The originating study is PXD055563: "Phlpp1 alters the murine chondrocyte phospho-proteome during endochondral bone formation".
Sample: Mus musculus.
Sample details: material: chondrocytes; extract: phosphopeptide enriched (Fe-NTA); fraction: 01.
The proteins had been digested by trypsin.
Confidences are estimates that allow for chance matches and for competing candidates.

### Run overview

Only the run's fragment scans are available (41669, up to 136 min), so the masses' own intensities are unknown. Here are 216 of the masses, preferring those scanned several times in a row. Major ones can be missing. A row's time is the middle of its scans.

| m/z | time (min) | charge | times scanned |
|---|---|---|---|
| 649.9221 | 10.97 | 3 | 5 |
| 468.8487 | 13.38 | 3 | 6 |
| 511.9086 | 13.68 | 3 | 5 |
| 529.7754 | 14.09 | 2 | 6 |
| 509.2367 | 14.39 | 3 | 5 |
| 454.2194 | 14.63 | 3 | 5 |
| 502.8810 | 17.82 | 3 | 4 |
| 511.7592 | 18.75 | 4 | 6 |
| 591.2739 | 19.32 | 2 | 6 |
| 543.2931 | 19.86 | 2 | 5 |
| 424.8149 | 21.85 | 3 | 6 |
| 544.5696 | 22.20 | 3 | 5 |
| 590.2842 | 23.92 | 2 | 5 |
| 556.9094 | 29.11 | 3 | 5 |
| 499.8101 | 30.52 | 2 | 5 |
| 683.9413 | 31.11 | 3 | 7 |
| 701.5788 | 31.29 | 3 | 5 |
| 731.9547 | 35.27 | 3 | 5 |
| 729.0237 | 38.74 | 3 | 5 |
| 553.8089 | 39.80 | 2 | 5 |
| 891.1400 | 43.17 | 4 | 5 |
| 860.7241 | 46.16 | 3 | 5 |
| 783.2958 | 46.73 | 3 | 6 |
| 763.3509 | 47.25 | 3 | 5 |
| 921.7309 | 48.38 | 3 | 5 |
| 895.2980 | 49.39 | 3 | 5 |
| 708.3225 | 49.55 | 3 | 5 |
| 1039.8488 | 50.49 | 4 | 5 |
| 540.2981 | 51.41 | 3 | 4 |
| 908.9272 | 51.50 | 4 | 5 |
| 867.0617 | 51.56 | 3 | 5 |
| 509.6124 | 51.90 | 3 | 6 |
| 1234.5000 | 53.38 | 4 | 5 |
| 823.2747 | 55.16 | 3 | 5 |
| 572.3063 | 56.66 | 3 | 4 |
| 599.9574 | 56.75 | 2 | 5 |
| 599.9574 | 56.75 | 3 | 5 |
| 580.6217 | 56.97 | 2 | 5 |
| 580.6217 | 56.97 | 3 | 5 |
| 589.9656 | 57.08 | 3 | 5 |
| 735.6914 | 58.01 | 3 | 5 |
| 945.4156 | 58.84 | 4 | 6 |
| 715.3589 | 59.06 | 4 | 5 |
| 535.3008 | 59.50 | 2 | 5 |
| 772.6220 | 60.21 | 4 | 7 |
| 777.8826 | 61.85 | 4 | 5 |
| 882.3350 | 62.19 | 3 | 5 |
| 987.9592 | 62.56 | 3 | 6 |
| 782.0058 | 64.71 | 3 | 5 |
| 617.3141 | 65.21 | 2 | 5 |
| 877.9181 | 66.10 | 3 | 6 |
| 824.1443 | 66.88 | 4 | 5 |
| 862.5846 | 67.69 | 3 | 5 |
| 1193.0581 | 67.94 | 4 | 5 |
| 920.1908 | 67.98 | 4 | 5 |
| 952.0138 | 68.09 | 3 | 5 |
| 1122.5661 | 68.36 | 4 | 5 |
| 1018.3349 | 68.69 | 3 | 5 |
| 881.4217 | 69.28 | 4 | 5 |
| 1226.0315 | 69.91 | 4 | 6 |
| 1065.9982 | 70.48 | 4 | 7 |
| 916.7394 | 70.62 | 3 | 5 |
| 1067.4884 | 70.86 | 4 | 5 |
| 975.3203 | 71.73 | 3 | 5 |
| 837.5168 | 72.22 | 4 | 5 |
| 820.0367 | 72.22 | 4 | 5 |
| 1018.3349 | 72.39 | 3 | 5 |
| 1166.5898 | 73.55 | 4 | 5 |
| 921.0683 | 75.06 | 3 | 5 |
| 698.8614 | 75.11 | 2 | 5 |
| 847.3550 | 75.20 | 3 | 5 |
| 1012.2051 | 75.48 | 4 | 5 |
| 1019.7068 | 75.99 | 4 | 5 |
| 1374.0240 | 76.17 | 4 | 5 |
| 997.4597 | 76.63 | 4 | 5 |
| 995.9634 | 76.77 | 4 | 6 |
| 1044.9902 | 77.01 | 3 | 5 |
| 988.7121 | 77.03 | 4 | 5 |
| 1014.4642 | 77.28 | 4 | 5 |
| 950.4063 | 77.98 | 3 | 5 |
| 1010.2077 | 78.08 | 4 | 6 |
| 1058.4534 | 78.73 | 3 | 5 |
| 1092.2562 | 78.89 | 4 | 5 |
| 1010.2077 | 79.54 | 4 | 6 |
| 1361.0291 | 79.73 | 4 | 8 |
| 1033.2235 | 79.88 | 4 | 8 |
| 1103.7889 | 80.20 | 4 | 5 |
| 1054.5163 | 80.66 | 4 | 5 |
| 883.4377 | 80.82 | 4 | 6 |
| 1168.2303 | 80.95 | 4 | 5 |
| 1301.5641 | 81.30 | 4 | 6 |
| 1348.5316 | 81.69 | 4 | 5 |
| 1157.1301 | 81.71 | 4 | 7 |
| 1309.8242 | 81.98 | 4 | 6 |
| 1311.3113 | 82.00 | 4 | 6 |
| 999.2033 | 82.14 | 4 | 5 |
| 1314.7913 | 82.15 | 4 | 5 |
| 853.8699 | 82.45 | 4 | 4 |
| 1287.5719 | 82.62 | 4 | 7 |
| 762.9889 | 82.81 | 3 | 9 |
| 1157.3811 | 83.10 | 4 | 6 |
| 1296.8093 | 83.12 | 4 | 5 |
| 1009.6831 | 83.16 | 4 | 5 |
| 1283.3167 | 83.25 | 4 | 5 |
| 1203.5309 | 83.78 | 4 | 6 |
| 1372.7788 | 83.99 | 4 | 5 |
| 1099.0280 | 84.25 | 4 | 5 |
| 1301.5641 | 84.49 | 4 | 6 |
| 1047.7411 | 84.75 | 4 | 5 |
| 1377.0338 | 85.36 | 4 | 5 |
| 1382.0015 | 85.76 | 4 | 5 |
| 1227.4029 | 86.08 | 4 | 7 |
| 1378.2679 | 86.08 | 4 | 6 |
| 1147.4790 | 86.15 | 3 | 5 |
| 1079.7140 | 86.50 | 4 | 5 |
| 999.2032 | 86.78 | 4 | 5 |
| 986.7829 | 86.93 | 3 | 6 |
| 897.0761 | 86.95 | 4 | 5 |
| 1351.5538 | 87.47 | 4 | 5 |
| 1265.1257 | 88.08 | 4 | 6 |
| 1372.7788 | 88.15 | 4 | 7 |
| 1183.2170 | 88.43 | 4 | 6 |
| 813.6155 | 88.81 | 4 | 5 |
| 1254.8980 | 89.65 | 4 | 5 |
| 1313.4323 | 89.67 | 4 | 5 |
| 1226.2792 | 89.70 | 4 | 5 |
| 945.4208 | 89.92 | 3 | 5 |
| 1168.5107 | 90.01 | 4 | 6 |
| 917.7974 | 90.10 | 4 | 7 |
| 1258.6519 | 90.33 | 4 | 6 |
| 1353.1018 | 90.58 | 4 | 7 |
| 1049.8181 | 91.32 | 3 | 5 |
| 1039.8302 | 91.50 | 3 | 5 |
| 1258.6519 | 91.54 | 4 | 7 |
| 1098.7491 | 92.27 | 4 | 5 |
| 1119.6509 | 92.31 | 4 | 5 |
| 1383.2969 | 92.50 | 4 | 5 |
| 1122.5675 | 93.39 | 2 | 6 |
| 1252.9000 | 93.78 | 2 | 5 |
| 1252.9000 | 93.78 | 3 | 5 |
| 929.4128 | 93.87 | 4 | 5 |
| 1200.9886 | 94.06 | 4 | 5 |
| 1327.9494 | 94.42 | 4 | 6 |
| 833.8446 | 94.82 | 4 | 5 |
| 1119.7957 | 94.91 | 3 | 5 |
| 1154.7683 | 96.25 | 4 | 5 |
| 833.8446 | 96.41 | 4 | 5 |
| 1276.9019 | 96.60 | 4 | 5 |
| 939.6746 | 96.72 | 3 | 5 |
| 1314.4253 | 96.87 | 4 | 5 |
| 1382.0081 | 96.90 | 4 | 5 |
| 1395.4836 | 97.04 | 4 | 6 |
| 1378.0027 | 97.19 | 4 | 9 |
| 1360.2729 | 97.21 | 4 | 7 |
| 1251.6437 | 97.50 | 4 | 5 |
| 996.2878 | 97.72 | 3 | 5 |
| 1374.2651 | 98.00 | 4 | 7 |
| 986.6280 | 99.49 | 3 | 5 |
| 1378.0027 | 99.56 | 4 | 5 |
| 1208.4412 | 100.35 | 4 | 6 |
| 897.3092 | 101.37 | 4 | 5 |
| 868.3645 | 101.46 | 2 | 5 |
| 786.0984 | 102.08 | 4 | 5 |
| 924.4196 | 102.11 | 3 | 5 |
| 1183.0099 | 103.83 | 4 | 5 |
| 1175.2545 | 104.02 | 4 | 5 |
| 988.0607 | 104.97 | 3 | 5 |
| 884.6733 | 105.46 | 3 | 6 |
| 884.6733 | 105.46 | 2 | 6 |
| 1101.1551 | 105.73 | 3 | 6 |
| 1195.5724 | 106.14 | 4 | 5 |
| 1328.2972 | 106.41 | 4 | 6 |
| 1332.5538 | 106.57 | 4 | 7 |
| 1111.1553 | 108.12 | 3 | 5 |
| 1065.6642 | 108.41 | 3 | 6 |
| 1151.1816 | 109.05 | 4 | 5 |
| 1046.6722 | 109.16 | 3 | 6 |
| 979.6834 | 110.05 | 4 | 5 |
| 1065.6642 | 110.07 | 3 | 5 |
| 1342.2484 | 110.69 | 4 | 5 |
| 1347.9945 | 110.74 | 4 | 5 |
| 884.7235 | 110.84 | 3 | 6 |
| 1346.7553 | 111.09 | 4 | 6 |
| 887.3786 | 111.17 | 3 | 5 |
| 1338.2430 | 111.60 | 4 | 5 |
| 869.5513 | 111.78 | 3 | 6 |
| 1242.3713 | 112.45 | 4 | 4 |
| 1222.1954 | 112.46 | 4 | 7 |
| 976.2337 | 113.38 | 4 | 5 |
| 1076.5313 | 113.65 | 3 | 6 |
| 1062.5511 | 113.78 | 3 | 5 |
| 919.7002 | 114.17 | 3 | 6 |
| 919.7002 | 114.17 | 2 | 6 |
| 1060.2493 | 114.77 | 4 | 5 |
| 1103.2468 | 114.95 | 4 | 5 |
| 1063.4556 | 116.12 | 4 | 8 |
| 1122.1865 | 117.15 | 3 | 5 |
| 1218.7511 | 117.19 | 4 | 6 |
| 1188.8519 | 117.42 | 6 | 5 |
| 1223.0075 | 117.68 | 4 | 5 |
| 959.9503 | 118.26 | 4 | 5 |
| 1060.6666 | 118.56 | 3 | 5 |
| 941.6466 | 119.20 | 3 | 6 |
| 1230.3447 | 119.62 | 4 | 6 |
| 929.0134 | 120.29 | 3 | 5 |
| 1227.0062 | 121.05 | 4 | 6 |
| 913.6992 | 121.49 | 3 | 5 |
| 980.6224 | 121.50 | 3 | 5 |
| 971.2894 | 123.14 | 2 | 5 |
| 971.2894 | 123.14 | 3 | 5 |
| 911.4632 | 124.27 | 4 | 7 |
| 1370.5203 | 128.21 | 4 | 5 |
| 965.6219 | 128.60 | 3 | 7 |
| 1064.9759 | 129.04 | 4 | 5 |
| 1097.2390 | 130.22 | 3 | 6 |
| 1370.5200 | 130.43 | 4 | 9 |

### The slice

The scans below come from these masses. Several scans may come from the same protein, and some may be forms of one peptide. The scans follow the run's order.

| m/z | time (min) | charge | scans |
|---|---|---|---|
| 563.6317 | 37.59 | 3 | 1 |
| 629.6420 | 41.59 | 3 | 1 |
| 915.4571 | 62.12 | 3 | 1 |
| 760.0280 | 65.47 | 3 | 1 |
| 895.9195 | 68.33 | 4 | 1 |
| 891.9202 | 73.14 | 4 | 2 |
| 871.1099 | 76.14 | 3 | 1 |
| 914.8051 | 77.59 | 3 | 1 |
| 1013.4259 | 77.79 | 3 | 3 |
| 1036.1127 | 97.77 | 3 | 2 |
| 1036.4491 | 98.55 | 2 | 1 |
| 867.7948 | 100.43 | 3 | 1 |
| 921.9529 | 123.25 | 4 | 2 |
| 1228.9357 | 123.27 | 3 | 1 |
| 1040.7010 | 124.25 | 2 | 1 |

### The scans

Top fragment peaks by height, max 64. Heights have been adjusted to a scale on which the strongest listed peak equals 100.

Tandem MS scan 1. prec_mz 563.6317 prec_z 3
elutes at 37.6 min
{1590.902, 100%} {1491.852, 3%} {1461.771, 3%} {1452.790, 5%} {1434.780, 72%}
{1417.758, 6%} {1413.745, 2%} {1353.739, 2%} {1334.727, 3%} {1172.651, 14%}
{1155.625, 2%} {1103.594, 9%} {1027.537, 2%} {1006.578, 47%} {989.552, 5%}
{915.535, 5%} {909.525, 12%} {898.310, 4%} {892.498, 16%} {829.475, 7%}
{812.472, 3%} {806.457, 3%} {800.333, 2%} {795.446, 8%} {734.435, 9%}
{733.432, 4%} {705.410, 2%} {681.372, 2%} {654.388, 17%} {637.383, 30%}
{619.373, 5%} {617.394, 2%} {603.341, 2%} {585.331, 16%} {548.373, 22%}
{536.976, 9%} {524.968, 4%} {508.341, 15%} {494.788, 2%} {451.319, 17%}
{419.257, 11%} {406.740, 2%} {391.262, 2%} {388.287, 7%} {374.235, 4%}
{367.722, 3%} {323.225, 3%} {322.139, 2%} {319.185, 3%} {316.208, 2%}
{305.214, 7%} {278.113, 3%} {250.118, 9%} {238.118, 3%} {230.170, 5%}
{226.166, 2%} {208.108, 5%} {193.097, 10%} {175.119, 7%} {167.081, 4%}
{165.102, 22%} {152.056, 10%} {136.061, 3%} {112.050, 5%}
Possible peptides:
1) (tmtpro)-NPS(ph)PPPTRPVSR (prob. 0.90)
Fragment matches: 175.119 is y1 | 305.214 is tag ion | 391.262 is a1 | 406.740 is y7^2 | 419.257 is b1 | 494.788 is y9-H2O^2 | 585.331 is b3-H3PO4 | 795.446 is y7-NH3 | 812.472 is y7 | 892.498 is y8-NH3 | 909.525 is y8 | 989.552 is y9-NH3 | 1006.578 is y9 | 1172.651 is y11-H3PO4

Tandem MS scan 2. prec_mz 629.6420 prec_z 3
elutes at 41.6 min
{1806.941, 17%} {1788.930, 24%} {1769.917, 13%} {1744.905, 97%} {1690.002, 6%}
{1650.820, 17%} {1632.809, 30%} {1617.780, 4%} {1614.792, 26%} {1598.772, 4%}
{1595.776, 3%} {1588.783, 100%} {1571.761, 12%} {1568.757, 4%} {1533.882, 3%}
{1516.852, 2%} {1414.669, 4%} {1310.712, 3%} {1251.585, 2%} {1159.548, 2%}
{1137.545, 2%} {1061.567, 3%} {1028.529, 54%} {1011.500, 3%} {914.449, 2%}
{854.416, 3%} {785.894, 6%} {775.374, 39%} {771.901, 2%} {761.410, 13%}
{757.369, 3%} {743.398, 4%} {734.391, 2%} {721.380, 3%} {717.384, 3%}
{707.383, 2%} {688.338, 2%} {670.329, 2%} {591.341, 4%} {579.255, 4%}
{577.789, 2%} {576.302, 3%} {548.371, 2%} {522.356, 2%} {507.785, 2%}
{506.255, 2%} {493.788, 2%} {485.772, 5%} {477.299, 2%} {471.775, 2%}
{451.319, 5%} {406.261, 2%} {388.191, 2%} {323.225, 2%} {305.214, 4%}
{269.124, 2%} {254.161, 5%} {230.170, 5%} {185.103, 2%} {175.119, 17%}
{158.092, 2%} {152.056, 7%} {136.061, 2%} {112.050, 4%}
Possible peptides:
1) (tmtpro)-TANTS(ph)PRPVSGMER (prob. 0.95)
Fragment matches: 158.092 is y1-NH3 | 175.119 is y1 | 305.214 is tag ion | 388.191 is y7^2 | 406.261 is b1 | 477.299 is b2 | 506.255 is y9-NH3^2 | 507.785 is b7-H3PO4^2 | 579.255 is y5 | 591.341 is b3 | 743.398 is b12-H3PO4^2 | 757.369 is y7-H2O | 761.410 is b5-H3PO4 | 775.374 is y7 | 914.449 is y8-NH3 | 1011.500 is y9-NH3 | 1028.529 is y9

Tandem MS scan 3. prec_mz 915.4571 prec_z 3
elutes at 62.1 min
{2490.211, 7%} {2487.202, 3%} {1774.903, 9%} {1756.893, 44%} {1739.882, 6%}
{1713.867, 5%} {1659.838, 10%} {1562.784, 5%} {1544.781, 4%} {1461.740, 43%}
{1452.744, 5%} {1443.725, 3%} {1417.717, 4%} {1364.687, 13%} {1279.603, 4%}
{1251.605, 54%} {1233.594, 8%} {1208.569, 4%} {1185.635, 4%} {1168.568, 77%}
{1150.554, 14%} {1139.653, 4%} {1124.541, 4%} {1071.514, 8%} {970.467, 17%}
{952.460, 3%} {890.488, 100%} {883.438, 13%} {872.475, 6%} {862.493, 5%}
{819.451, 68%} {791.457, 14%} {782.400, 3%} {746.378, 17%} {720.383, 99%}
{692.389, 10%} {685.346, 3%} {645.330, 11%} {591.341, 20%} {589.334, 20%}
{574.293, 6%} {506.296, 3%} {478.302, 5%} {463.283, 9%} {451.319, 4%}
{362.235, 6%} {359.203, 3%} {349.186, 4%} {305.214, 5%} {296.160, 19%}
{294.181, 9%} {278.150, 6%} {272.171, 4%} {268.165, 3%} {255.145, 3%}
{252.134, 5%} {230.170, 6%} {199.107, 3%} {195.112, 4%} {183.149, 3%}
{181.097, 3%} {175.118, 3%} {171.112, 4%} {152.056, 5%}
Possible peptides:
1) (tmtpro)-GTQEVAPPTPLT(ph)PTSHTANTSPR (prob. 0.99)
Fragment matches: 171.112 is int. VA | 175.118 is y1 | 181.097 is int. PT-H2O | 195.112 is int. PP | 199.107 is int. PT | 255.145 is y2-NH3 | 268.165 is int. VAP | 272.171 is y2 | 278.150 is int. PPT-H2O | 296.160 is int. PPT | 305.214 is tag ion | 359.203 is y3 | 362.235 is b1 | 463.283 is b2 | 506.296 is int. PPTPL | 574.293 is y5 | 591.341 is b3 | 645.330 is y6 | 692.389 is a4 | 720.383 is b4 | 746.378 is y7 | 791.457 is a5 | 819.451 is b5 | 862.493 is a6 | 872.475 is b6-H2O | 883.438 is y8 | 890.488 is b6 | 952.460 is y9-H2O | 970.467 is y9 | 1071.514 is y10 | 1150.554 is y11-H2O | 1168.568 is y11 | 1185.635 is b9 | 1251.605 is y12-H3PO4 | 1364.687 is y13-H3PO4 | 1461.740 is y14-H3PO4 | 1562.784 is y15-H3PO4 | 1659.838 is y16-H3PO4 | 1756.893 is b14-H2O | 1774.903 is b14

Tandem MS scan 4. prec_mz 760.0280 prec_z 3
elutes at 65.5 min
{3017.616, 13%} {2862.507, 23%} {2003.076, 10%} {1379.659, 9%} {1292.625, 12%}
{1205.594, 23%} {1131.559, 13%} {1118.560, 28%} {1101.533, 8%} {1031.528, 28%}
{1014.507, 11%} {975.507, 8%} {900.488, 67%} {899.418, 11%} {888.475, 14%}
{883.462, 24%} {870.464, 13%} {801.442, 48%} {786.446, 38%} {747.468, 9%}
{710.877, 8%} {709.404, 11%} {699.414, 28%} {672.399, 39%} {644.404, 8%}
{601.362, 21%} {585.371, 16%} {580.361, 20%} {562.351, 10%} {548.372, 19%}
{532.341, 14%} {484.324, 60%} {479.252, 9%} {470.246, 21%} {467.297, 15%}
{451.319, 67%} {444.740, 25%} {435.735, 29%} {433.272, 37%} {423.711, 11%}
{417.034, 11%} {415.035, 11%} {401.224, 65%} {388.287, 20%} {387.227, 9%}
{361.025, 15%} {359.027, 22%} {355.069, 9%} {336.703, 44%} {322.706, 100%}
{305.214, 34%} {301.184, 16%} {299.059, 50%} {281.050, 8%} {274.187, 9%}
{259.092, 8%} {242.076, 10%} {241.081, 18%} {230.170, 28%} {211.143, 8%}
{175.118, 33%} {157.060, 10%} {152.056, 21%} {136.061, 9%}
Possible peptides:
1) (tmtpro)-QVS(ph)AESSSSMNSNTPLVR (prob. 0.99)
Fragment matches: 175.118 is y1 | 211.143 is int. PL | 274.187 is y2 | 305.214 is tag ion | 433.272 is b1 | 467.297 is y4-NH3 | 484.324 is y4 | 532.341 is b2 | 585.371 is y5 | 601.362 is b3-H3PO4 | 672.399 is b4-H3PO4 | 699.414 is y6 | 786.446 is y7 | 801.442 is b5-H3PO4 | 883.462 is y8-NH3 | 888.475 is b6-H3PO4 | 899.418 is b5 | 900.488 is y8 | 975.507 is b7-H3PO4 | 1014.507 is y9-NH3 | 1031.528 is y9 | 1101.533 is y10-NH3 | 1118.560 is y10 | 1205.594 is y11 | 1292.625 is y12 | 1379.659 is y13

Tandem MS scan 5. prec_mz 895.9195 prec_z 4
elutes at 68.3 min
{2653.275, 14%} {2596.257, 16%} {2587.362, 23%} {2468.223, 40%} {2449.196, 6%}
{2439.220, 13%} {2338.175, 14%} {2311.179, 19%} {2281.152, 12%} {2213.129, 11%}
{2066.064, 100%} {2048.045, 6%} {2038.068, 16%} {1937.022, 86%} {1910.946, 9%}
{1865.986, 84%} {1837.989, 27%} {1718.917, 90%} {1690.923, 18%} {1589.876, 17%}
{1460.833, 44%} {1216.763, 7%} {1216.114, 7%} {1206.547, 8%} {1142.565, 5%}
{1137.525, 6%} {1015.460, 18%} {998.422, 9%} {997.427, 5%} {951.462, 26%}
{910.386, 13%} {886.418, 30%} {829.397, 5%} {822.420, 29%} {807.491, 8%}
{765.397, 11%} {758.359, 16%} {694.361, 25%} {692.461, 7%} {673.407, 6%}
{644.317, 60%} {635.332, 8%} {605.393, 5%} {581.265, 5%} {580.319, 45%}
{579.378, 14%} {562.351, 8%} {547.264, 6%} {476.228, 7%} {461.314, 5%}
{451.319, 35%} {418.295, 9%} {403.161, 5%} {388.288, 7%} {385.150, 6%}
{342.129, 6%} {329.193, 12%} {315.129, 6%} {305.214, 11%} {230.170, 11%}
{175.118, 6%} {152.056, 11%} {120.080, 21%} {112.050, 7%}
Possible peptides:
1) (tmtpro)-RPK(tmtpro)PEEDEEFAEFS(ph)GEEGANPAM(ox)GPR (prob. 0.99)
Fragment matches: 120.080 is F immonium | 175.118 is y1 | 305.214 is tag ion | 329.193 is y3 | 461.314 is b1 | 476.228 is y4 | 547.264 is y5 | 580.319 is y6-CH4SO | 644.317 is y6 | 673.407 is b6^2 | 694.361 is y7-CH4SO | 758.359 is y7 | 765.397 is y8-CH4SO | 822.420 is y9-CH4SO | 829.397 is y8 | 886.418 is y9 | 951.462 is y10-CH4SO | 1015.460 is y10 | 1137.525 is y12-CH4SO | 1216.763 is b5 | 1460.833 is b7 | 1589.876 is b8 | 1690.923 is a9 | 1718.917 is b9 | 1837.989 is a10 | 1865.986 is b10 | 1937.022 is b11 | 2038.068 is a12 | 2048.045 is b12-H2O | 2066.064 is b12 | 2213.129 is b13 | 2468.223 is b16-H3PO4

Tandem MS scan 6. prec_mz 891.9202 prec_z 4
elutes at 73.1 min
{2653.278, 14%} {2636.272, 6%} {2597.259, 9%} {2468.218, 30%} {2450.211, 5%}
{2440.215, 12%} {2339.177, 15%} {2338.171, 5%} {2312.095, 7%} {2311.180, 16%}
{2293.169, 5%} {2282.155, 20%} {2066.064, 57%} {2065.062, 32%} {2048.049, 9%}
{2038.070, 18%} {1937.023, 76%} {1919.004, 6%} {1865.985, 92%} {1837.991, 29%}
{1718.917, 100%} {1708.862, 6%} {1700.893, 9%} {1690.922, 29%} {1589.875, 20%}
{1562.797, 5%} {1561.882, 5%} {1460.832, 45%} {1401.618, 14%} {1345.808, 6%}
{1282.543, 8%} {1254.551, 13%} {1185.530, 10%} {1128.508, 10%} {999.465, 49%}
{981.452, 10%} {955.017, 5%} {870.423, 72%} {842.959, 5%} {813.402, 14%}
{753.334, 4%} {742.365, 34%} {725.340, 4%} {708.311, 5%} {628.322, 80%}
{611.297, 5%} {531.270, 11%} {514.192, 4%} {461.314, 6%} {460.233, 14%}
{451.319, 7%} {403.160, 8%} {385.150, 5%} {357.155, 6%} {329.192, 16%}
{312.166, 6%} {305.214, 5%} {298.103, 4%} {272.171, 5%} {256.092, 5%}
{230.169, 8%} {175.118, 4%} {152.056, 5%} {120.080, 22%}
Compared with scan 5, the neutral mass is about 16.00 Da lighter. The peaks in common include that scan's b7, b8, b9, b10, b11, b12, y1 and y3. Shifted by that mass: that scan's y4 to 460.233, y5 to 531.270, y6 to 628.322, y7 to 742.365, y8 to 813.402.
Possible peptides:
1) (tmtpro)-RPK(tmtpro)PEEDEEFAEFS(ph)GEEGANPAMGPR (prob. 0.99)
Fragment matches: 120.080 is F immonium | 175.118 is y1 | 272.171 is y2 | 305.214 is tag ion | 312.166 is y3-NH3 | 329.192 is y3 | 460.233 is y4 | 461.314 is b1 | 531.270 is y5 | 611.297 is y6-NH3 | 628.322 is y6 | 725.340 is y7-NH3 | 742.365 is y7 | 813.402 is y8 | 870.423 is y9 | 981.452 is y10-H2O | 999.465 is y10 | 1128.508 is y11 | 1185.530 is y12 | 1254.551 is y13-H3PO4 | 1345.808 is b6 | 1401.618 is y14-H3PO4 | 1460.832 is b7 | 1561.882 is a8 | 1589.875 is b8 | 1690.922 is a9 | 1700.893 is b9-H2O | 1718.917 is b9 | 1837.991 is a10 | 1865.985 is b10 | 1919.004 is b11-H2O | 1937.023 is b11 | 2038.070 is a12 | 2048.049 is b12-H2O | 2066.064 is b12 | 2282.155 is b14-H3PO4 | 2339.177 is b15-H3PO4 | 2468.218 is b16-H3PO4 | 2597.259 is b17-H3PO4

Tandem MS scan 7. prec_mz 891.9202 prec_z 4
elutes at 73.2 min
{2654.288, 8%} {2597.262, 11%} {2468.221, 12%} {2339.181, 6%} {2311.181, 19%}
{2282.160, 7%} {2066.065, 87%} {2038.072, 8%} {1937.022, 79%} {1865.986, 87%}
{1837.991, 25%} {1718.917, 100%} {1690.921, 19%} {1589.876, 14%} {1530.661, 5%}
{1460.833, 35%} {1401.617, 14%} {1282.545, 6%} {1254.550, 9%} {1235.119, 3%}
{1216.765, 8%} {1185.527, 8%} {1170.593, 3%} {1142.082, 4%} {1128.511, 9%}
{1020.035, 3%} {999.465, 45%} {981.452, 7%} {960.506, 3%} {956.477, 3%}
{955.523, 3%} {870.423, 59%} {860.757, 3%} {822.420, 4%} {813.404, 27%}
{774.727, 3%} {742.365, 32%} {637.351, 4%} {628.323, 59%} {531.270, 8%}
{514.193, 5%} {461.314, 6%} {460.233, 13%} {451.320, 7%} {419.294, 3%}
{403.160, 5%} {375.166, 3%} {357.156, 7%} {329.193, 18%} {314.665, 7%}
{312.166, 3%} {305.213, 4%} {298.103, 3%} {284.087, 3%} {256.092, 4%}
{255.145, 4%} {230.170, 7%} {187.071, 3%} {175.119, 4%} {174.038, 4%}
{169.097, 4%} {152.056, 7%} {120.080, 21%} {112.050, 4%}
The same precursor as scan 6 and at about the same time. Shared peaks include scan 6's y5, y6, y7, y8, y9, y10, y11 and y12.
Possible peptides:
1) (tmtpro)-RPK(tmtpro)PEEDEEFAEFS(ph)GEEGANPAMGPR (prob. 0.99)
Fragment matches: 120.080 is F immonium | 169.097 is int. PA | 175.119 is y1 | 187.071 is int. GE | 255.145 is y2-NH3 | 305.213 is tag ion | 312.166 is y3-NH3 | 314.665 is y6^2 | 329.193 is y3 | 357.156 is int. PAMG | 460.233 is y4 | 461.314 is b1 | 531.270 is y5 | 628.323 is y6 | 742.365 is y7 | 813.404 is y8 | 870.423 is y9 | 960.506 is b11-NH3^2 | 981.452 is y10-H2O | 999.465 is y10 | 1128.511 is y11 | 1185.527 is y12 | 1216.765 is b5 | 1254.550 is y13-H3PO4 | 1401.617 is y14-H3PO4 | 1460.833 is b7 | 1530.661 is y15-H3PO4 | 1589.876 is b8 | 1690.921 is a9 | 1718.917 is b9 | 1837.991 is a10 | 1865.986 is b10 | 1937.022 is b11 | 2038.072 is a12 | 2066.065 is b12 | 2282.160 is b14-H3PO4 | 2339.181 is b15-H3PO4 | 2468.221 is b16-H3PO4 | 2597.262 is b17-H3PO4 | 2654.288 is b18-H3PO4

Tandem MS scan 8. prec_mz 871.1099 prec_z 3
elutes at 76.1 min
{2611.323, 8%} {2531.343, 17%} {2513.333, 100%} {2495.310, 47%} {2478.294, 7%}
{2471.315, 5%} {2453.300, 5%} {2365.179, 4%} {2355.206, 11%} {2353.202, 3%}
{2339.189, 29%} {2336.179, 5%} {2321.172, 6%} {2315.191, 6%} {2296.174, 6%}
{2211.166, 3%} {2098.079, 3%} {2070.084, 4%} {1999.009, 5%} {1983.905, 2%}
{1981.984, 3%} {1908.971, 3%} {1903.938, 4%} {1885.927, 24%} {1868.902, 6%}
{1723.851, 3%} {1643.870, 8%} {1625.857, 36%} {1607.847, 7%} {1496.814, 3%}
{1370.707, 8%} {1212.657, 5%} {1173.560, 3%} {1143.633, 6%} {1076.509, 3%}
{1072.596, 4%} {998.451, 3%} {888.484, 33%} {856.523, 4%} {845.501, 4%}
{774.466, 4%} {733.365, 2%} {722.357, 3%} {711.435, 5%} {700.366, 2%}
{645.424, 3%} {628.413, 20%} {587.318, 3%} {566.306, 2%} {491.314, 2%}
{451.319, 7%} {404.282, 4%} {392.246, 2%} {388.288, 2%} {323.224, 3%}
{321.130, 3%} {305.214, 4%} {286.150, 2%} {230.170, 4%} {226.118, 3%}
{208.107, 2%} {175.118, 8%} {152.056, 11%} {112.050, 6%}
Possible peptides:
1) (tmtpro)-GSRPADERQS(ph)ASELDLVLQR (prob. 0.98)
Fragment matches: 175.118 is y1 | 286.150 is y2-NH3 | 305.214 is tag ion | 587.318 is b8^2 | 628.413 is y5 | 856.523 is y7 | 888.484 is b6 | 1072.596 is y9 | 1143.633 is y10 | 1212.657 is y11-H3PO4 | 1370.707 is b10-H3PO4 | 1496.814 is y13-H3PO4 | 1625.857 is y14-H3PO4 | 1885.927 is b15-H3PO4 | 1908.971 is y17-H3PO4 | 1983.905 is b15 | 1999.009 is b16-H3PO4 | 2098.079 is b17-H3PO4 | 2211.166 is b18-H3PO4 | 2611.323 is precursor

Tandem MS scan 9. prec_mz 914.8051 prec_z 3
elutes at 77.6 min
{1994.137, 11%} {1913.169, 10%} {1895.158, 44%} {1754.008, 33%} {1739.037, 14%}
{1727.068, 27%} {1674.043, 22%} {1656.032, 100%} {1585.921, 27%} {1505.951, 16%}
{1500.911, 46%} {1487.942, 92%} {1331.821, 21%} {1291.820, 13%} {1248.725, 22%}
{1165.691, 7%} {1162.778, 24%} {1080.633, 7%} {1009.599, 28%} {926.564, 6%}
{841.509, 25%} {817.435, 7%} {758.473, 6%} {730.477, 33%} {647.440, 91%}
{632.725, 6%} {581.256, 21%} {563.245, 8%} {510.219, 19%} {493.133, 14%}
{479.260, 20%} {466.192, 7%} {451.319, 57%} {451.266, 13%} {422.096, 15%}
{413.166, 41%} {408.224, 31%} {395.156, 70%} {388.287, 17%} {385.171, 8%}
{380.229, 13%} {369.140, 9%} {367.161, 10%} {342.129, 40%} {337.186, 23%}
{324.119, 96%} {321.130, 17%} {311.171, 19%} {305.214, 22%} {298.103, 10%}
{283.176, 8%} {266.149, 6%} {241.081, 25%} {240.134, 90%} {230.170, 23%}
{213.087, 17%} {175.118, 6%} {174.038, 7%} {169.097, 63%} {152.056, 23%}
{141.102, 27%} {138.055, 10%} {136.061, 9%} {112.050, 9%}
Possible peptides:
1) (ac)-S(ph)ETAPAAPAAPAPVEK(tmtpro)T(ph)PVK(tmtpro) (prob. 0.95)
Fragment matches: 141.102 is int. AP-CO | 169.097 is int. AP | 240.134 is int. APA | 241.081 is b2-H3PO4 | 266.149 is int. PAP | 305.214 is tag ion | 311.171 is int. APAA | 337.186 is int. PAAP | 342.129 is b3-H3PO4 | 408.224 is int. PAAPA | 413.166 is b4-H3PO4 | 422.096 is b3-H2O | 451.319 is y1 | 479.260 is int. PAAPAA | 493.133 is b4-H2O | 510.219 is b5-H3PO4 | 581.256 is b6-H3PO4 | 647.440 is y3 | 730.477 is y4-H3PO4 | 758.473 is int. PVEK(tmtpro) | 926.564 is int. PAPVEK(tmtpro) | 1162.778 is y5-H3PO4 | 1291.820 is y6-H3PO4 | 1487.942 is y8-H3PO4 | 1585.921 is y8 | 1656.032 is y10-H3PO4 | 1727.068 is y11-H3PO4 | 1754.008 is y10 | 1895.158 is y13-H3PO4

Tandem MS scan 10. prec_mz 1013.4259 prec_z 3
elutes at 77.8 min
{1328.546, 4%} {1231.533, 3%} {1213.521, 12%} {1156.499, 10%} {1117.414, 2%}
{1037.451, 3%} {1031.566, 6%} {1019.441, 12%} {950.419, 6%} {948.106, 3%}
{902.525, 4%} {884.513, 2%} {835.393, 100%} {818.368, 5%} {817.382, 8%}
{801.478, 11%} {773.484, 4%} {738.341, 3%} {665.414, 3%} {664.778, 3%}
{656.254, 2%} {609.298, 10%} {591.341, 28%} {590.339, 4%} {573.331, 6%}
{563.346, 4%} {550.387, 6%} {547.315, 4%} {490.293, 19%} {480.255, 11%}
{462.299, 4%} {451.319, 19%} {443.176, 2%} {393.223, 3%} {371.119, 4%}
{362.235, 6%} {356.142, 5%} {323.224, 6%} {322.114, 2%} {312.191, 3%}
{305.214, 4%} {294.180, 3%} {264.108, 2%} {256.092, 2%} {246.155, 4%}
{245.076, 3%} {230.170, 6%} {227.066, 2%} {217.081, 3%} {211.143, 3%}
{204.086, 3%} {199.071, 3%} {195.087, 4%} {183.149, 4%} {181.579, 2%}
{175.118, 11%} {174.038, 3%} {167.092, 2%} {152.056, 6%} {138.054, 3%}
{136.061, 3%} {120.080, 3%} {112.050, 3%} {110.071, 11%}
Possible peptides:
1) (tmtpro)-GQTPLTEGS(ph)EDLDGHS(ph)DPEESFAR (prob. 0.99)
Fragment matches: 110.071 is H immonium | 120.080 is F immonium | 167.092 is int. GH-CO | 175.118 is y1 | 183.149 is int. PL-CO | 195.087 is int. GH | 199.071 is int. ES-H2O | 211.143 is int. PL | 217.081 is int. ES | 227.066 is int. ED-H2O | 245.076 is int. ED | 246.155 is y2 | 294.180 is int. TPL-H2O | 305.214 is tag ion | 312.191 is int. TPL | 356.142 is int. PEE | 362.235 is b1 | 393.223 is y3 | 443.176 is int. PEES | 462.299 is a2 | 480.255 is y4 | 490.293 is b2 | 563.346 is a3 | 573.331 is b3-H2O | 591.341 is b3 | 609.298 is y5 | 656.254 is y11^2 | 664.778 is y12-H3PO4^2 | 738.341 is y6 | 773.484 is a5 | 801.478 is b5 | 817.382 is y7-H2O | 818.368 is y7-NH3 | 835.393 is y7 | 884.513 is b6-H2O | 902.525 is b6 | 950.419 is y8 | 1019.441 is y9-H3PO4 | 1031.566 is b7 | 1117.414 is y9 | 1156.499 is y10-H3PO4 | 1213.521 is y11-H3PO4 | 1328.546 is y12-H3PO4

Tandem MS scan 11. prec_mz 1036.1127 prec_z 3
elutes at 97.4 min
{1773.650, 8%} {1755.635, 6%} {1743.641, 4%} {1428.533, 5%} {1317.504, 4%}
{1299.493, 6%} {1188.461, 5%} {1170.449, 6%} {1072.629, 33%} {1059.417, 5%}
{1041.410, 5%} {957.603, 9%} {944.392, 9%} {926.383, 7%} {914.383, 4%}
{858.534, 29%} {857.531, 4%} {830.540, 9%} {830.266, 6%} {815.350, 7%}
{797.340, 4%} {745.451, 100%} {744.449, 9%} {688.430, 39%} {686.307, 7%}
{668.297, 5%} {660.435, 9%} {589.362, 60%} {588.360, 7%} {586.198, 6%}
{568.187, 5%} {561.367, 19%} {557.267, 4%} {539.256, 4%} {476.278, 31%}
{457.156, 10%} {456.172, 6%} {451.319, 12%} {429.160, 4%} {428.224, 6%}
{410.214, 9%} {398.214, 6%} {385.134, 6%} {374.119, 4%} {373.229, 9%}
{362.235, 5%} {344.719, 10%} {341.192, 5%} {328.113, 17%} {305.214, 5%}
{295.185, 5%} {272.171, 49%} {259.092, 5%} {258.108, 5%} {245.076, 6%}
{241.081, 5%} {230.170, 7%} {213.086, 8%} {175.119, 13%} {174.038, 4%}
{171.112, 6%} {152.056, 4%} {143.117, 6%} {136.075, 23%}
Possible peptides:
1) (tmtpro)-GNLVGLVDYPDDEEEDEEEESS(ph)PR (prob. 0.95)
Fragment matches: 136.075 is Y immonium | 143.117 is int. GL-CO | 171.112 is int. GL | 175.119 is y1 | 213.086 is int. PD | 241.081 is int. EE-H2O | 245.076 is int. DE | 259.092 is int. EE | 272.171 is y2 | 305.214 is tag ion | 328.113 is int. PDD | 341.192 is y3-H3PO4 | 362.235 is b1 | 374.119 is int. DEE | 428.224 is y4-H3PO4 | 457.156 is int. PDDE | 476.278 is b2 | 557.267 is y5-H3PO4 | 561.367 is a3 | 586.198 is int. PDDEE | 589.362 is b3 | 660.435 is a4 | 686.307 is y6-H3PO4 | 688.430 is b4 | 745.451 is b5 | 815.350 is y7-H3PO4 | 830.540 is a6 | 858.534 is b6 | 944.392 is y8-H3PO4 | 957.603 is b7 | 1059.417 is y9-H3PO4 | 1072.629 is b8 | 1188.461 is y10-H3PO4 | 1317.504 is y11-H3PO4 | 1773.650 is y15-H3PO4

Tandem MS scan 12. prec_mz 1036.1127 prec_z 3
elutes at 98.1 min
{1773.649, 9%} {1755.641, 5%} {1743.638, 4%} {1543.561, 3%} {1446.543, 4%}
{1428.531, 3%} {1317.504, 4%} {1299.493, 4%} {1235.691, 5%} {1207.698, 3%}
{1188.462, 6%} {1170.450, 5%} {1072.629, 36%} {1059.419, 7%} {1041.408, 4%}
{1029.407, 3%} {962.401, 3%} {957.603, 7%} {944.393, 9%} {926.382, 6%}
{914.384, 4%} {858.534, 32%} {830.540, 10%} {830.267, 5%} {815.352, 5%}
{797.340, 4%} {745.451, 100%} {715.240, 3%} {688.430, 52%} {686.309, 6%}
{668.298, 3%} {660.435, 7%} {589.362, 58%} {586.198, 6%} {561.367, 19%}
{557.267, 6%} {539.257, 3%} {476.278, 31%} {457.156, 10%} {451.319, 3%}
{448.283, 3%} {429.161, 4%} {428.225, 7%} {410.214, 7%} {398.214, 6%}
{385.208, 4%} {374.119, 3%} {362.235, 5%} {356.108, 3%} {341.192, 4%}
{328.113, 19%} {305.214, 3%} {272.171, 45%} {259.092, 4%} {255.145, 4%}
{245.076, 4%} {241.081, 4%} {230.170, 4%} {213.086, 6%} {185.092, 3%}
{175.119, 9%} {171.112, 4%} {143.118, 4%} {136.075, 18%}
The same precursor as scan 11. Recurring here: scan 11's b3, b4, b5, b6, b7, b8, y1 and y2.
Possible peptides:
1) (tmtpro)-GNLVGLVDYPDDEEEDEEEESS(ph)PR (prob. 0.98)
Fragment matches: 136.075 is Y immonium | 143.118 is int. GL-CO | 171.112 is int. GL | 175.119 is y1 | 185.092 is int. PD-CO | 213.086 is int. PD | 241.081 is int. EE-H2O | 245.076 is int. DE | 255.145 is y2-NH3 | 259.092 is int. EE | 272.171 is y2 | 305.214 is tag ion | 328.113 is int. PDD | 341.192 is y3-H3PO4 | 356.108 is int. DEE-H2O | 362.235 is b1 | 374.119 is int. DEE | 385.208 is int. GLVD | 428.225 is y4-H3PO4 | 448.283 is a2 | 457.156 is int. PDDE | 476.278 is b2 | 557.267 is y5-H3PO4 | 561.367 is a3 | 586.198 is int. PDDEE | 589.362 is b3 | 660.435 is a4 | 686.309 is y6-H3PO4 | 688.430 is b4 | 715.240 is int. PDDEEE | 745.451 is b5 | 815.352 is y7-H3PO4 | 830.540 is a6 | 858.534 is b6 | 944.393 is y8-H3PO4 | 957.603 is b7 | 1059.419 is y9-H3PO4 | 1072.629 is b8 | 1188.462 is y10-H3PO4 | 1207.698 is a9 | 1235.691 is b9 | 1317.504 is y11-H3PO4 | 1446.543 is y12-H3PO4 | 1773.649 is y15-H3PO4

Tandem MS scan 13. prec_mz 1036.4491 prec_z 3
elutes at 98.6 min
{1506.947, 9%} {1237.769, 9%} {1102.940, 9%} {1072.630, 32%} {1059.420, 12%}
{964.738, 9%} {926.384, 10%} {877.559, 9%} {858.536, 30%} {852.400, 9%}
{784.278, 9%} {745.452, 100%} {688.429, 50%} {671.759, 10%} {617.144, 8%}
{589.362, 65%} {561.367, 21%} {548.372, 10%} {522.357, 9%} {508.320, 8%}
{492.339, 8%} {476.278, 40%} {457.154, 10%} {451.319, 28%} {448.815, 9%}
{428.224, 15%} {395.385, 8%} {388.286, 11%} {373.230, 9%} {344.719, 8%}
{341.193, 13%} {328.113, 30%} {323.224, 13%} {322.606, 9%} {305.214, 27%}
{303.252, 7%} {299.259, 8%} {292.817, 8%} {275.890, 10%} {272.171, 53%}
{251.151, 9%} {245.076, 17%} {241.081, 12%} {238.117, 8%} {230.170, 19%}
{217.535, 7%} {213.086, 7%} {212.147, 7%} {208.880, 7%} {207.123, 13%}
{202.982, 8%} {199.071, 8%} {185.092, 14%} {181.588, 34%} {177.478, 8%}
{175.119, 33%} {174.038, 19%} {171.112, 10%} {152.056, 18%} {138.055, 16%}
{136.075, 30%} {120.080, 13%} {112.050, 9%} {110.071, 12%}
Possible peptides:
1) (tmtpro)-GNLVGLVDYPDDEEEDEEEESS(ph)PR at M+1 (prob. 0.95)
Fragment matches: 136.075 is Y immonium | 171.112 is int. GL | 175.119 is y1 | 185.092 is int. PD-CO | 213.086 is int. PD | 245.076 is int. DE | 272.171 is y2 | 305.214 is tag ion | 328.113 is int. PDD | 341.193 is y3-H3PO4 | 428.224 is y4-H3PO4 | 457.154 is int. PDDE | 476.278 is b2 | 561.367 is a3 | 589.362 is b3 | 688.429 is b4 | 745.452 is b5 | 784.278 is y6 | 858.536 is b6 | 1059.420 is y9-H3PO4 | 1072.630 is b8

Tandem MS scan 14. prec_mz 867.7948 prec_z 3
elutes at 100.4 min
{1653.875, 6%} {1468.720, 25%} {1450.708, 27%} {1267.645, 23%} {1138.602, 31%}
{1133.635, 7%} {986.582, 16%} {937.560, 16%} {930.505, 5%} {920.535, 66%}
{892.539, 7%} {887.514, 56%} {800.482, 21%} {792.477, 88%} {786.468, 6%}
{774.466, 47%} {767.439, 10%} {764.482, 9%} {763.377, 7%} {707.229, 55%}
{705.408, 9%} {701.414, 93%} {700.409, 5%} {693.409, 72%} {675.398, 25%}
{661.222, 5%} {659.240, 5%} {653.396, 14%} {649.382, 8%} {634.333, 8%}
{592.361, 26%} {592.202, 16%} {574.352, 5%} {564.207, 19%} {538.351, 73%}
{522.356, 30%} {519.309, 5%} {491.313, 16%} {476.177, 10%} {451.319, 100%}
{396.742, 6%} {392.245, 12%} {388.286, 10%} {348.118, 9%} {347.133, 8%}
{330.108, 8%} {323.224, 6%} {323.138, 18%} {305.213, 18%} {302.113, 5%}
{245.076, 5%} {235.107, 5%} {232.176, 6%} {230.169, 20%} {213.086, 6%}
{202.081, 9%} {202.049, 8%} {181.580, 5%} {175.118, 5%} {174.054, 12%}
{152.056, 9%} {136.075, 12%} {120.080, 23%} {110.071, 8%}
Possible peptides:
1) (tmtpro)-SVTTVQW(diox)ENSFVSVYSK(tmtpro) (prob. 0.90)
Fragment matches: 120.080 is F immonium | 136.075 is Y immonium | 202.081 is int. NS | 235.107 is int. SF | 305.213 is tag ion | 330.108 is int. W(diox)E-H2O | 347.133 is int. QW(diox) | 348.118 is int. W(diox)E | 392.245 is b1 | 451.319 is y1 | 476.177 is int. QW(diox)E | 491.313 is b2 | 538.351 is y2 | 574.352 is b3-H2O | 592.361 is b3 | 675.398 is b4-H2O | 693.409 is b4 | 701.414 is y3 | 764.482 is a5 | 774.466 is b5-H2O | 792.477 is b5 | 800.482 is y4 | 887.514 is y5 | 892.539 is a6 | 920.535 is b6 | 986.582 is y6 | 1138.602 is b7 | 1267.645 is b8 | 1450.708 is b10-H2O | 1468.720 is b10

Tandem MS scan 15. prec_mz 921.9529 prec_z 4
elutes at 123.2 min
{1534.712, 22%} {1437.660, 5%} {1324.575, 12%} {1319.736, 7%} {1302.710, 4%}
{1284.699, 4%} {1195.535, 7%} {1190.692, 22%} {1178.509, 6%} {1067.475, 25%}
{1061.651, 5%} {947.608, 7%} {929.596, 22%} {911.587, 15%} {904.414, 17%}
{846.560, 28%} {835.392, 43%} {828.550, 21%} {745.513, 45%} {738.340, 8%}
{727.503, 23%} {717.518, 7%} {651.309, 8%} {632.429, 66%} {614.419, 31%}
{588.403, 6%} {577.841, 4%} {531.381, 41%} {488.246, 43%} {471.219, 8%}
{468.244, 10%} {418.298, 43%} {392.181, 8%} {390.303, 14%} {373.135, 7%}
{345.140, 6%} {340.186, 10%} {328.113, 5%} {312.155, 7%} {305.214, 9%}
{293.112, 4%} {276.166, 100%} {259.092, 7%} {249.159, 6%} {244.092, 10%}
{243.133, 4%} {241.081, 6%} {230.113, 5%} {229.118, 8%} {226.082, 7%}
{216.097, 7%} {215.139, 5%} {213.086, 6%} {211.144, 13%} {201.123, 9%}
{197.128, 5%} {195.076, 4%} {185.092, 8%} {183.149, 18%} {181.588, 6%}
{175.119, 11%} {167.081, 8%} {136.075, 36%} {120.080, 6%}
Possible peptides:
1) (tmtpro)-ILTLTTNEEYLDLTQPLEQYS(ph)PSYPDTR (prob. 0.99)
Fragment matches: 136.075 is Y immonium | 167.081 is int. PS-H2O | 175.119 is y1 | 183.149 is int. PL-CO | 185.092 is int. PS | 197.128 is int. LT-H2O | 201.123 is int. LD-CO | 211.144 is int. PL | 213.086 is int. PD | 215.139 is int. LT | 216.097 is int. TN | 226.082 is int. NE-H2O | 229.118 is int. LD | 230.113 is int. TQ | 241.081 is int. EE-H2O | 243.133 is int. LE | 244.092 is int. NE | 259.092 is int. EE | 276.166 is y2 | 293.112 is int. EY | 305.214 is tag ion | 340.186 is int. PLE | 345.140 is int. TNE | 373.135 is int. NEE | 390.303 is a1 | 392.181 is int. YLD | 418.298 is b1 | 468.244 is int. QPLE | 471.219 is y4-NH3 | 488.246 is y4 | 531.381 is b2 | 614.419 is b3-H2O | 632.429 is b3 | 651.309 is y5 | 717.518 is a4 | 727.503 is b4-H2O | 738.340 is y6 | 745.513 is b4 | 828.550 is b5-H2O | 835.392 is y7 | 846.560 is b5 | 904.414 is y8-H3PO4 | 929.596 is b6-H2O | 947.608 is b6 | 1061.651 is b7 | 1067.475 is y9-H3PO4 | 1190.692 is b8 | 1195.535 is y10-H3PO4 | 1302.710 is b9-NH3 | 1319.736 is b9 | 1324.575 is y11-H3PO4 | 1437.660 is y12-H3PO4 | 1534.712 is y13-H3PO4

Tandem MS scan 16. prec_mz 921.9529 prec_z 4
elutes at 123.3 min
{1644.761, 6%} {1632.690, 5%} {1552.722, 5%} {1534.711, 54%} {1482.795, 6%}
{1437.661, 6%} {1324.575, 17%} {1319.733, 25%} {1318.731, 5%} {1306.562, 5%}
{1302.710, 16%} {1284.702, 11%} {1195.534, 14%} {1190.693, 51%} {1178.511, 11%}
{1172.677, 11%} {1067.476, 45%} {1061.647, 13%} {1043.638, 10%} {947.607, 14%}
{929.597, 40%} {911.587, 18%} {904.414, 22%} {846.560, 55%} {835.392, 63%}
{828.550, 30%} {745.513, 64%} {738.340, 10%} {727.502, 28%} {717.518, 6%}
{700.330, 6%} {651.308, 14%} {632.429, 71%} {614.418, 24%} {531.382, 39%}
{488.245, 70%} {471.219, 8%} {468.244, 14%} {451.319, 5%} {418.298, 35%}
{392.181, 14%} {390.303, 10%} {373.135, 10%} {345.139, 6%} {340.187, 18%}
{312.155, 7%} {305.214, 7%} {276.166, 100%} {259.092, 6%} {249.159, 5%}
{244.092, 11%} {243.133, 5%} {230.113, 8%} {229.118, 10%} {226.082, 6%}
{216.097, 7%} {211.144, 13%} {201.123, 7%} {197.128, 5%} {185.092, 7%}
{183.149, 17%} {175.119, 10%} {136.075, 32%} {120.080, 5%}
The same precursor as scan 15 and at about the same time. Recurring here: scan 15's b8, b9, y1, y2, y4, y5, y6 and y7.
Possible peptides:
1) (tmtpro)-ILTLTTNEEYLDLTQPLEQYS(ph)PSYPDTR (prob. 0.99)
Fragment matches: 136.075 is Y immonium | 175.119 is y1 | 183.149 is int. PL-CO | 185.092 is int. PS | 201.123 is int. LD-CO | 211.144 is int. PL | 216.097 is int. TN | 226.082 is int. NE-H2O | 229.118 is int. LD | 230.113 is int. TQ | 243.133 is int. LE | 244.092 is int. NE | 259.092 is int. EE | 276.166 is y2 | 305.214 is tag ion | 340.187 is int. PLE | 345.139 is int. TNE | 373.135 is int. NEE | 390.303 is a1 | 392.181 is int. YLD | 418.298 is b1 | 468.244 is int. QPLE | 471.219 is y4-NH3 | 488.245 is y4 | 531.382 is b2 | 614.418 is b3-H2O | 632.429 is b3 | 651.308 is y5 | 717.518 is a4 | 727.502 is b4-H2O | 738.340 is y6 | 745.513 is b4 | 828.550 is b5-H2O | 835.392 is y7 | 846.560 is b5 | 904.414 is y8-H3PO4 | 929.597 is b6-H2O | 947.607 is b6 | 1043.638 is b7-H2O | 1061.647 is b7 | 1067.476 is y9-H3PO4 | 1172.677 is b8-H2O | 1190.693 is b8 | 1195.534 is y10-H3PO4 | 1302.710 is b9-NH3 | 1319.733 is b9 | 1324.575 is y11-H3PO4 | 1437.661 is y12-H3PO4 | 1482.795 is b10 | 1534.711 is y13-H3PO4 | 1632.690 is y13

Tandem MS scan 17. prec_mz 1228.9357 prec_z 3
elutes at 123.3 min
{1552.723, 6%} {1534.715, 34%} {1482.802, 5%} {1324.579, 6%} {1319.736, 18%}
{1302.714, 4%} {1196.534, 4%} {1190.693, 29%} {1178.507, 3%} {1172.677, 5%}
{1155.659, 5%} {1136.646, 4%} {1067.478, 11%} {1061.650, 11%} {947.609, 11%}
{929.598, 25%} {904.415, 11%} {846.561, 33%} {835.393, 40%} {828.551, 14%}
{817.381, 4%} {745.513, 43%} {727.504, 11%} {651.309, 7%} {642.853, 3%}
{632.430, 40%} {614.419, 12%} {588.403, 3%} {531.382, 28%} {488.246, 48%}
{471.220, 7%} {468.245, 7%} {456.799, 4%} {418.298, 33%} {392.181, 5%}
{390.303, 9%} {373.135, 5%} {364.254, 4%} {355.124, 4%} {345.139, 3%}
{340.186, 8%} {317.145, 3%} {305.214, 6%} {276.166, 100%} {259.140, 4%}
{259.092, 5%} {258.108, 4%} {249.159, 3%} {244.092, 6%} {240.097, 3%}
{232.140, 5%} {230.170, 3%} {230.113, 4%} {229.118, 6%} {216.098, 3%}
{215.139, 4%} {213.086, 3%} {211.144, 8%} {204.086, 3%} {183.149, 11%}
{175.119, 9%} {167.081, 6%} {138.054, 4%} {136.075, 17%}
Same neutral mass as scan 15, at another charge and at about the same time. The peaks in common include scan 15's b7, b8, b9, y1, y2, y4, y5 and y7.
Possible peptides:
1) (tmtpro)-ILTLTTNEEYLDLTQPLEQYS(ph)PSYPDTR (prob. 0.99)
Fragment matches: 136.075 is Y immonium | 175.119 is y1 | 183.149 is int. PL-CO | 211.144 is int. PL | 213.086 is int. PD | 215.139 is int. LT | 216.098 is int. TN | 229.118 is int. LD | 230.113 is int. TQ | 240.097 is int. EQ-H2O | 244.092 is int. NE | 258.108 is int. EQ | 259.092 is int. EE | 259.140 is y2-NH3 | 276.166 is y2 | 305.214 is tag ion | 317.145 is int. TTN | 340.186 is int. PLE | 345.139 is int. TNE | 355.124 is int. NEE-H2O | 373.135 is int. NEE | 390.303 is a1 | 392.181 is int. YLD | 418.298 is b1 | 468.245 is int. QPLE | 471.220 is y4-NH3 | 488.246 is y4 | 531.382 is b2 | 614.419 is b3-H2O | 632.430 is b3 | 651.309 is y5 | 727.504 is b4-H2O | 745.513 is b4 | 817.381 is y7-H2O | 828.551 is b5-H2O | 835.393 is y7 | 846.561 is b5 | 904.415 is y8-H3PO4 | 929.598 is b6-H2O | 947.609 is b6 | 1061.650 is b7 | 1067.478 is y9-H3PO4 | 1172.677 is b8-H2O | 1190.693 is b8 | 1302.714 is b9-NH3 | 1319.736 is b9 | 1324.579 is y11-H3PO4 | 1482.802 is b10 | 1534.715 is y13-H3PO4

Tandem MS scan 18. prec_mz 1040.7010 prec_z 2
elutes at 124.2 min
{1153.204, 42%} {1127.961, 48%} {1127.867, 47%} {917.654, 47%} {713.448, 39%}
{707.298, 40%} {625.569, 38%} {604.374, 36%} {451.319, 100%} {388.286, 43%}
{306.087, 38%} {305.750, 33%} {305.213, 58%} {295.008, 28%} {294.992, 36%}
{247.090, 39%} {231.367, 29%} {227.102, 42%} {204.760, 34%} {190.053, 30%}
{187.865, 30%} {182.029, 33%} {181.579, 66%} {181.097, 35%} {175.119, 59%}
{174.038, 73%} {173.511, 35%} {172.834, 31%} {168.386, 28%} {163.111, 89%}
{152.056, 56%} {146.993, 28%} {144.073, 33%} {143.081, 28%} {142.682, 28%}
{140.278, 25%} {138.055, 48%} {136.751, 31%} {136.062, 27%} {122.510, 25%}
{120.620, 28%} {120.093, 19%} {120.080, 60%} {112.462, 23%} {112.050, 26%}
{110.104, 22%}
Possible peptides: unknown

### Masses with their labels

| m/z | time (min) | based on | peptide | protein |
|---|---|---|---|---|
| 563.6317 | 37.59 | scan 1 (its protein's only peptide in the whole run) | (tmtpro)-NPS(ph)PPPTRPVSR | Ciz1 (rests on one peptide) |
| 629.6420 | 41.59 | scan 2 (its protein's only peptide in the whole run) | (tmtpro)-TANTS(ph)PRPVSGMER | Csnk1d (rests on one peptide) |
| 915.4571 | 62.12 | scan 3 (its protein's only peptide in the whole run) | (tmtpro)-GTQEVAPPTPLT(ph)PTSHTANTSPR | Csnk1d (rests on one peptide) |
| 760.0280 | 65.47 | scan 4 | (tmtpro)-QVS(ph)AESSSSMNSNTPLVR | Fgfr2 |
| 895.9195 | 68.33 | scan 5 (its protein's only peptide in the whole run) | (tmtpro)-RPK(tmtpro)PEEDEEFAEFS(ph)GEEGANPAM(ox)GPR | Kdm4c (rests on one peptide) |
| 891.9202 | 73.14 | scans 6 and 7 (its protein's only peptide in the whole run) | (tmtpro)-RPK(tmtpro)PEEDEEFAEFS(ph)GEEGANPAMGPR | Kdm4c (rests on one peptide) |
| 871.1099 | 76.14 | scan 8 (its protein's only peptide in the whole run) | (tmtpro)-GSRPADERQS(ph)ASELDLVLQR | Use1 (rests on one peptide) |
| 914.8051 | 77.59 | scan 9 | (ac)-S(ph)ETAPAAPAAPAPVEK(tmtpro)T(ph)PVK(tmtpro) | H1-3 |
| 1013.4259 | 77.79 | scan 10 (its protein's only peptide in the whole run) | (tmtpro)-GQTPLTEGS(ph)EDLDGHS(ph)DPEESFAR | Retreg3 (rests on one peptide) |
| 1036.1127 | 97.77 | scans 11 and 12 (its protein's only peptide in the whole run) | (tmtpro)-GNLVGLVDYPDDEEEDEEEESS(ph)PR | Ppp4r3b (rests on one peptide) |
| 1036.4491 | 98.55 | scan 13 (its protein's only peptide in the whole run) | (tmtpro)-GNLVGLVDYPDDEEEDEEEESS(ph)PR at M+1 | Ppp4r3b (rests on one peptide) |
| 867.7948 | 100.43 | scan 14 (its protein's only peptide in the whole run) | (tmtpro)-SVTTVQW(diox)ENSFVSVYSK(tmtpro) | Prpf8 (rests on one peptide) |
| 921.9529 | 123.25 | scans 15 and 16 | (tmtpro)-ILTLTTNEEYLDLTQPLEQYS(ph)PSYPDTR | Fgfr2 |
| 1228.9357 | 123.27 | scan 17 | (tmtpro)-ILTLTTNEEYLDLTQPLEQYS(ph)PSYPDTR | Fgfr2 |
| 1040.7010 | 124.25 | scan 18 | unassigned | - |

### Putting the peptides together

- Scans 2 and 3: 2 peptides of Casein kinase I isoform delta (Csnk1d, Q9DC28). These scans cover residues 336-365 of its 415 residues.
- Scans 4, 15, 16 and 17: 2 peptides of Fibroblast growth factor receptor (Fgfr2, A1YYM9). These scans cover residues 428-445 and 759-786 of its 820 residues.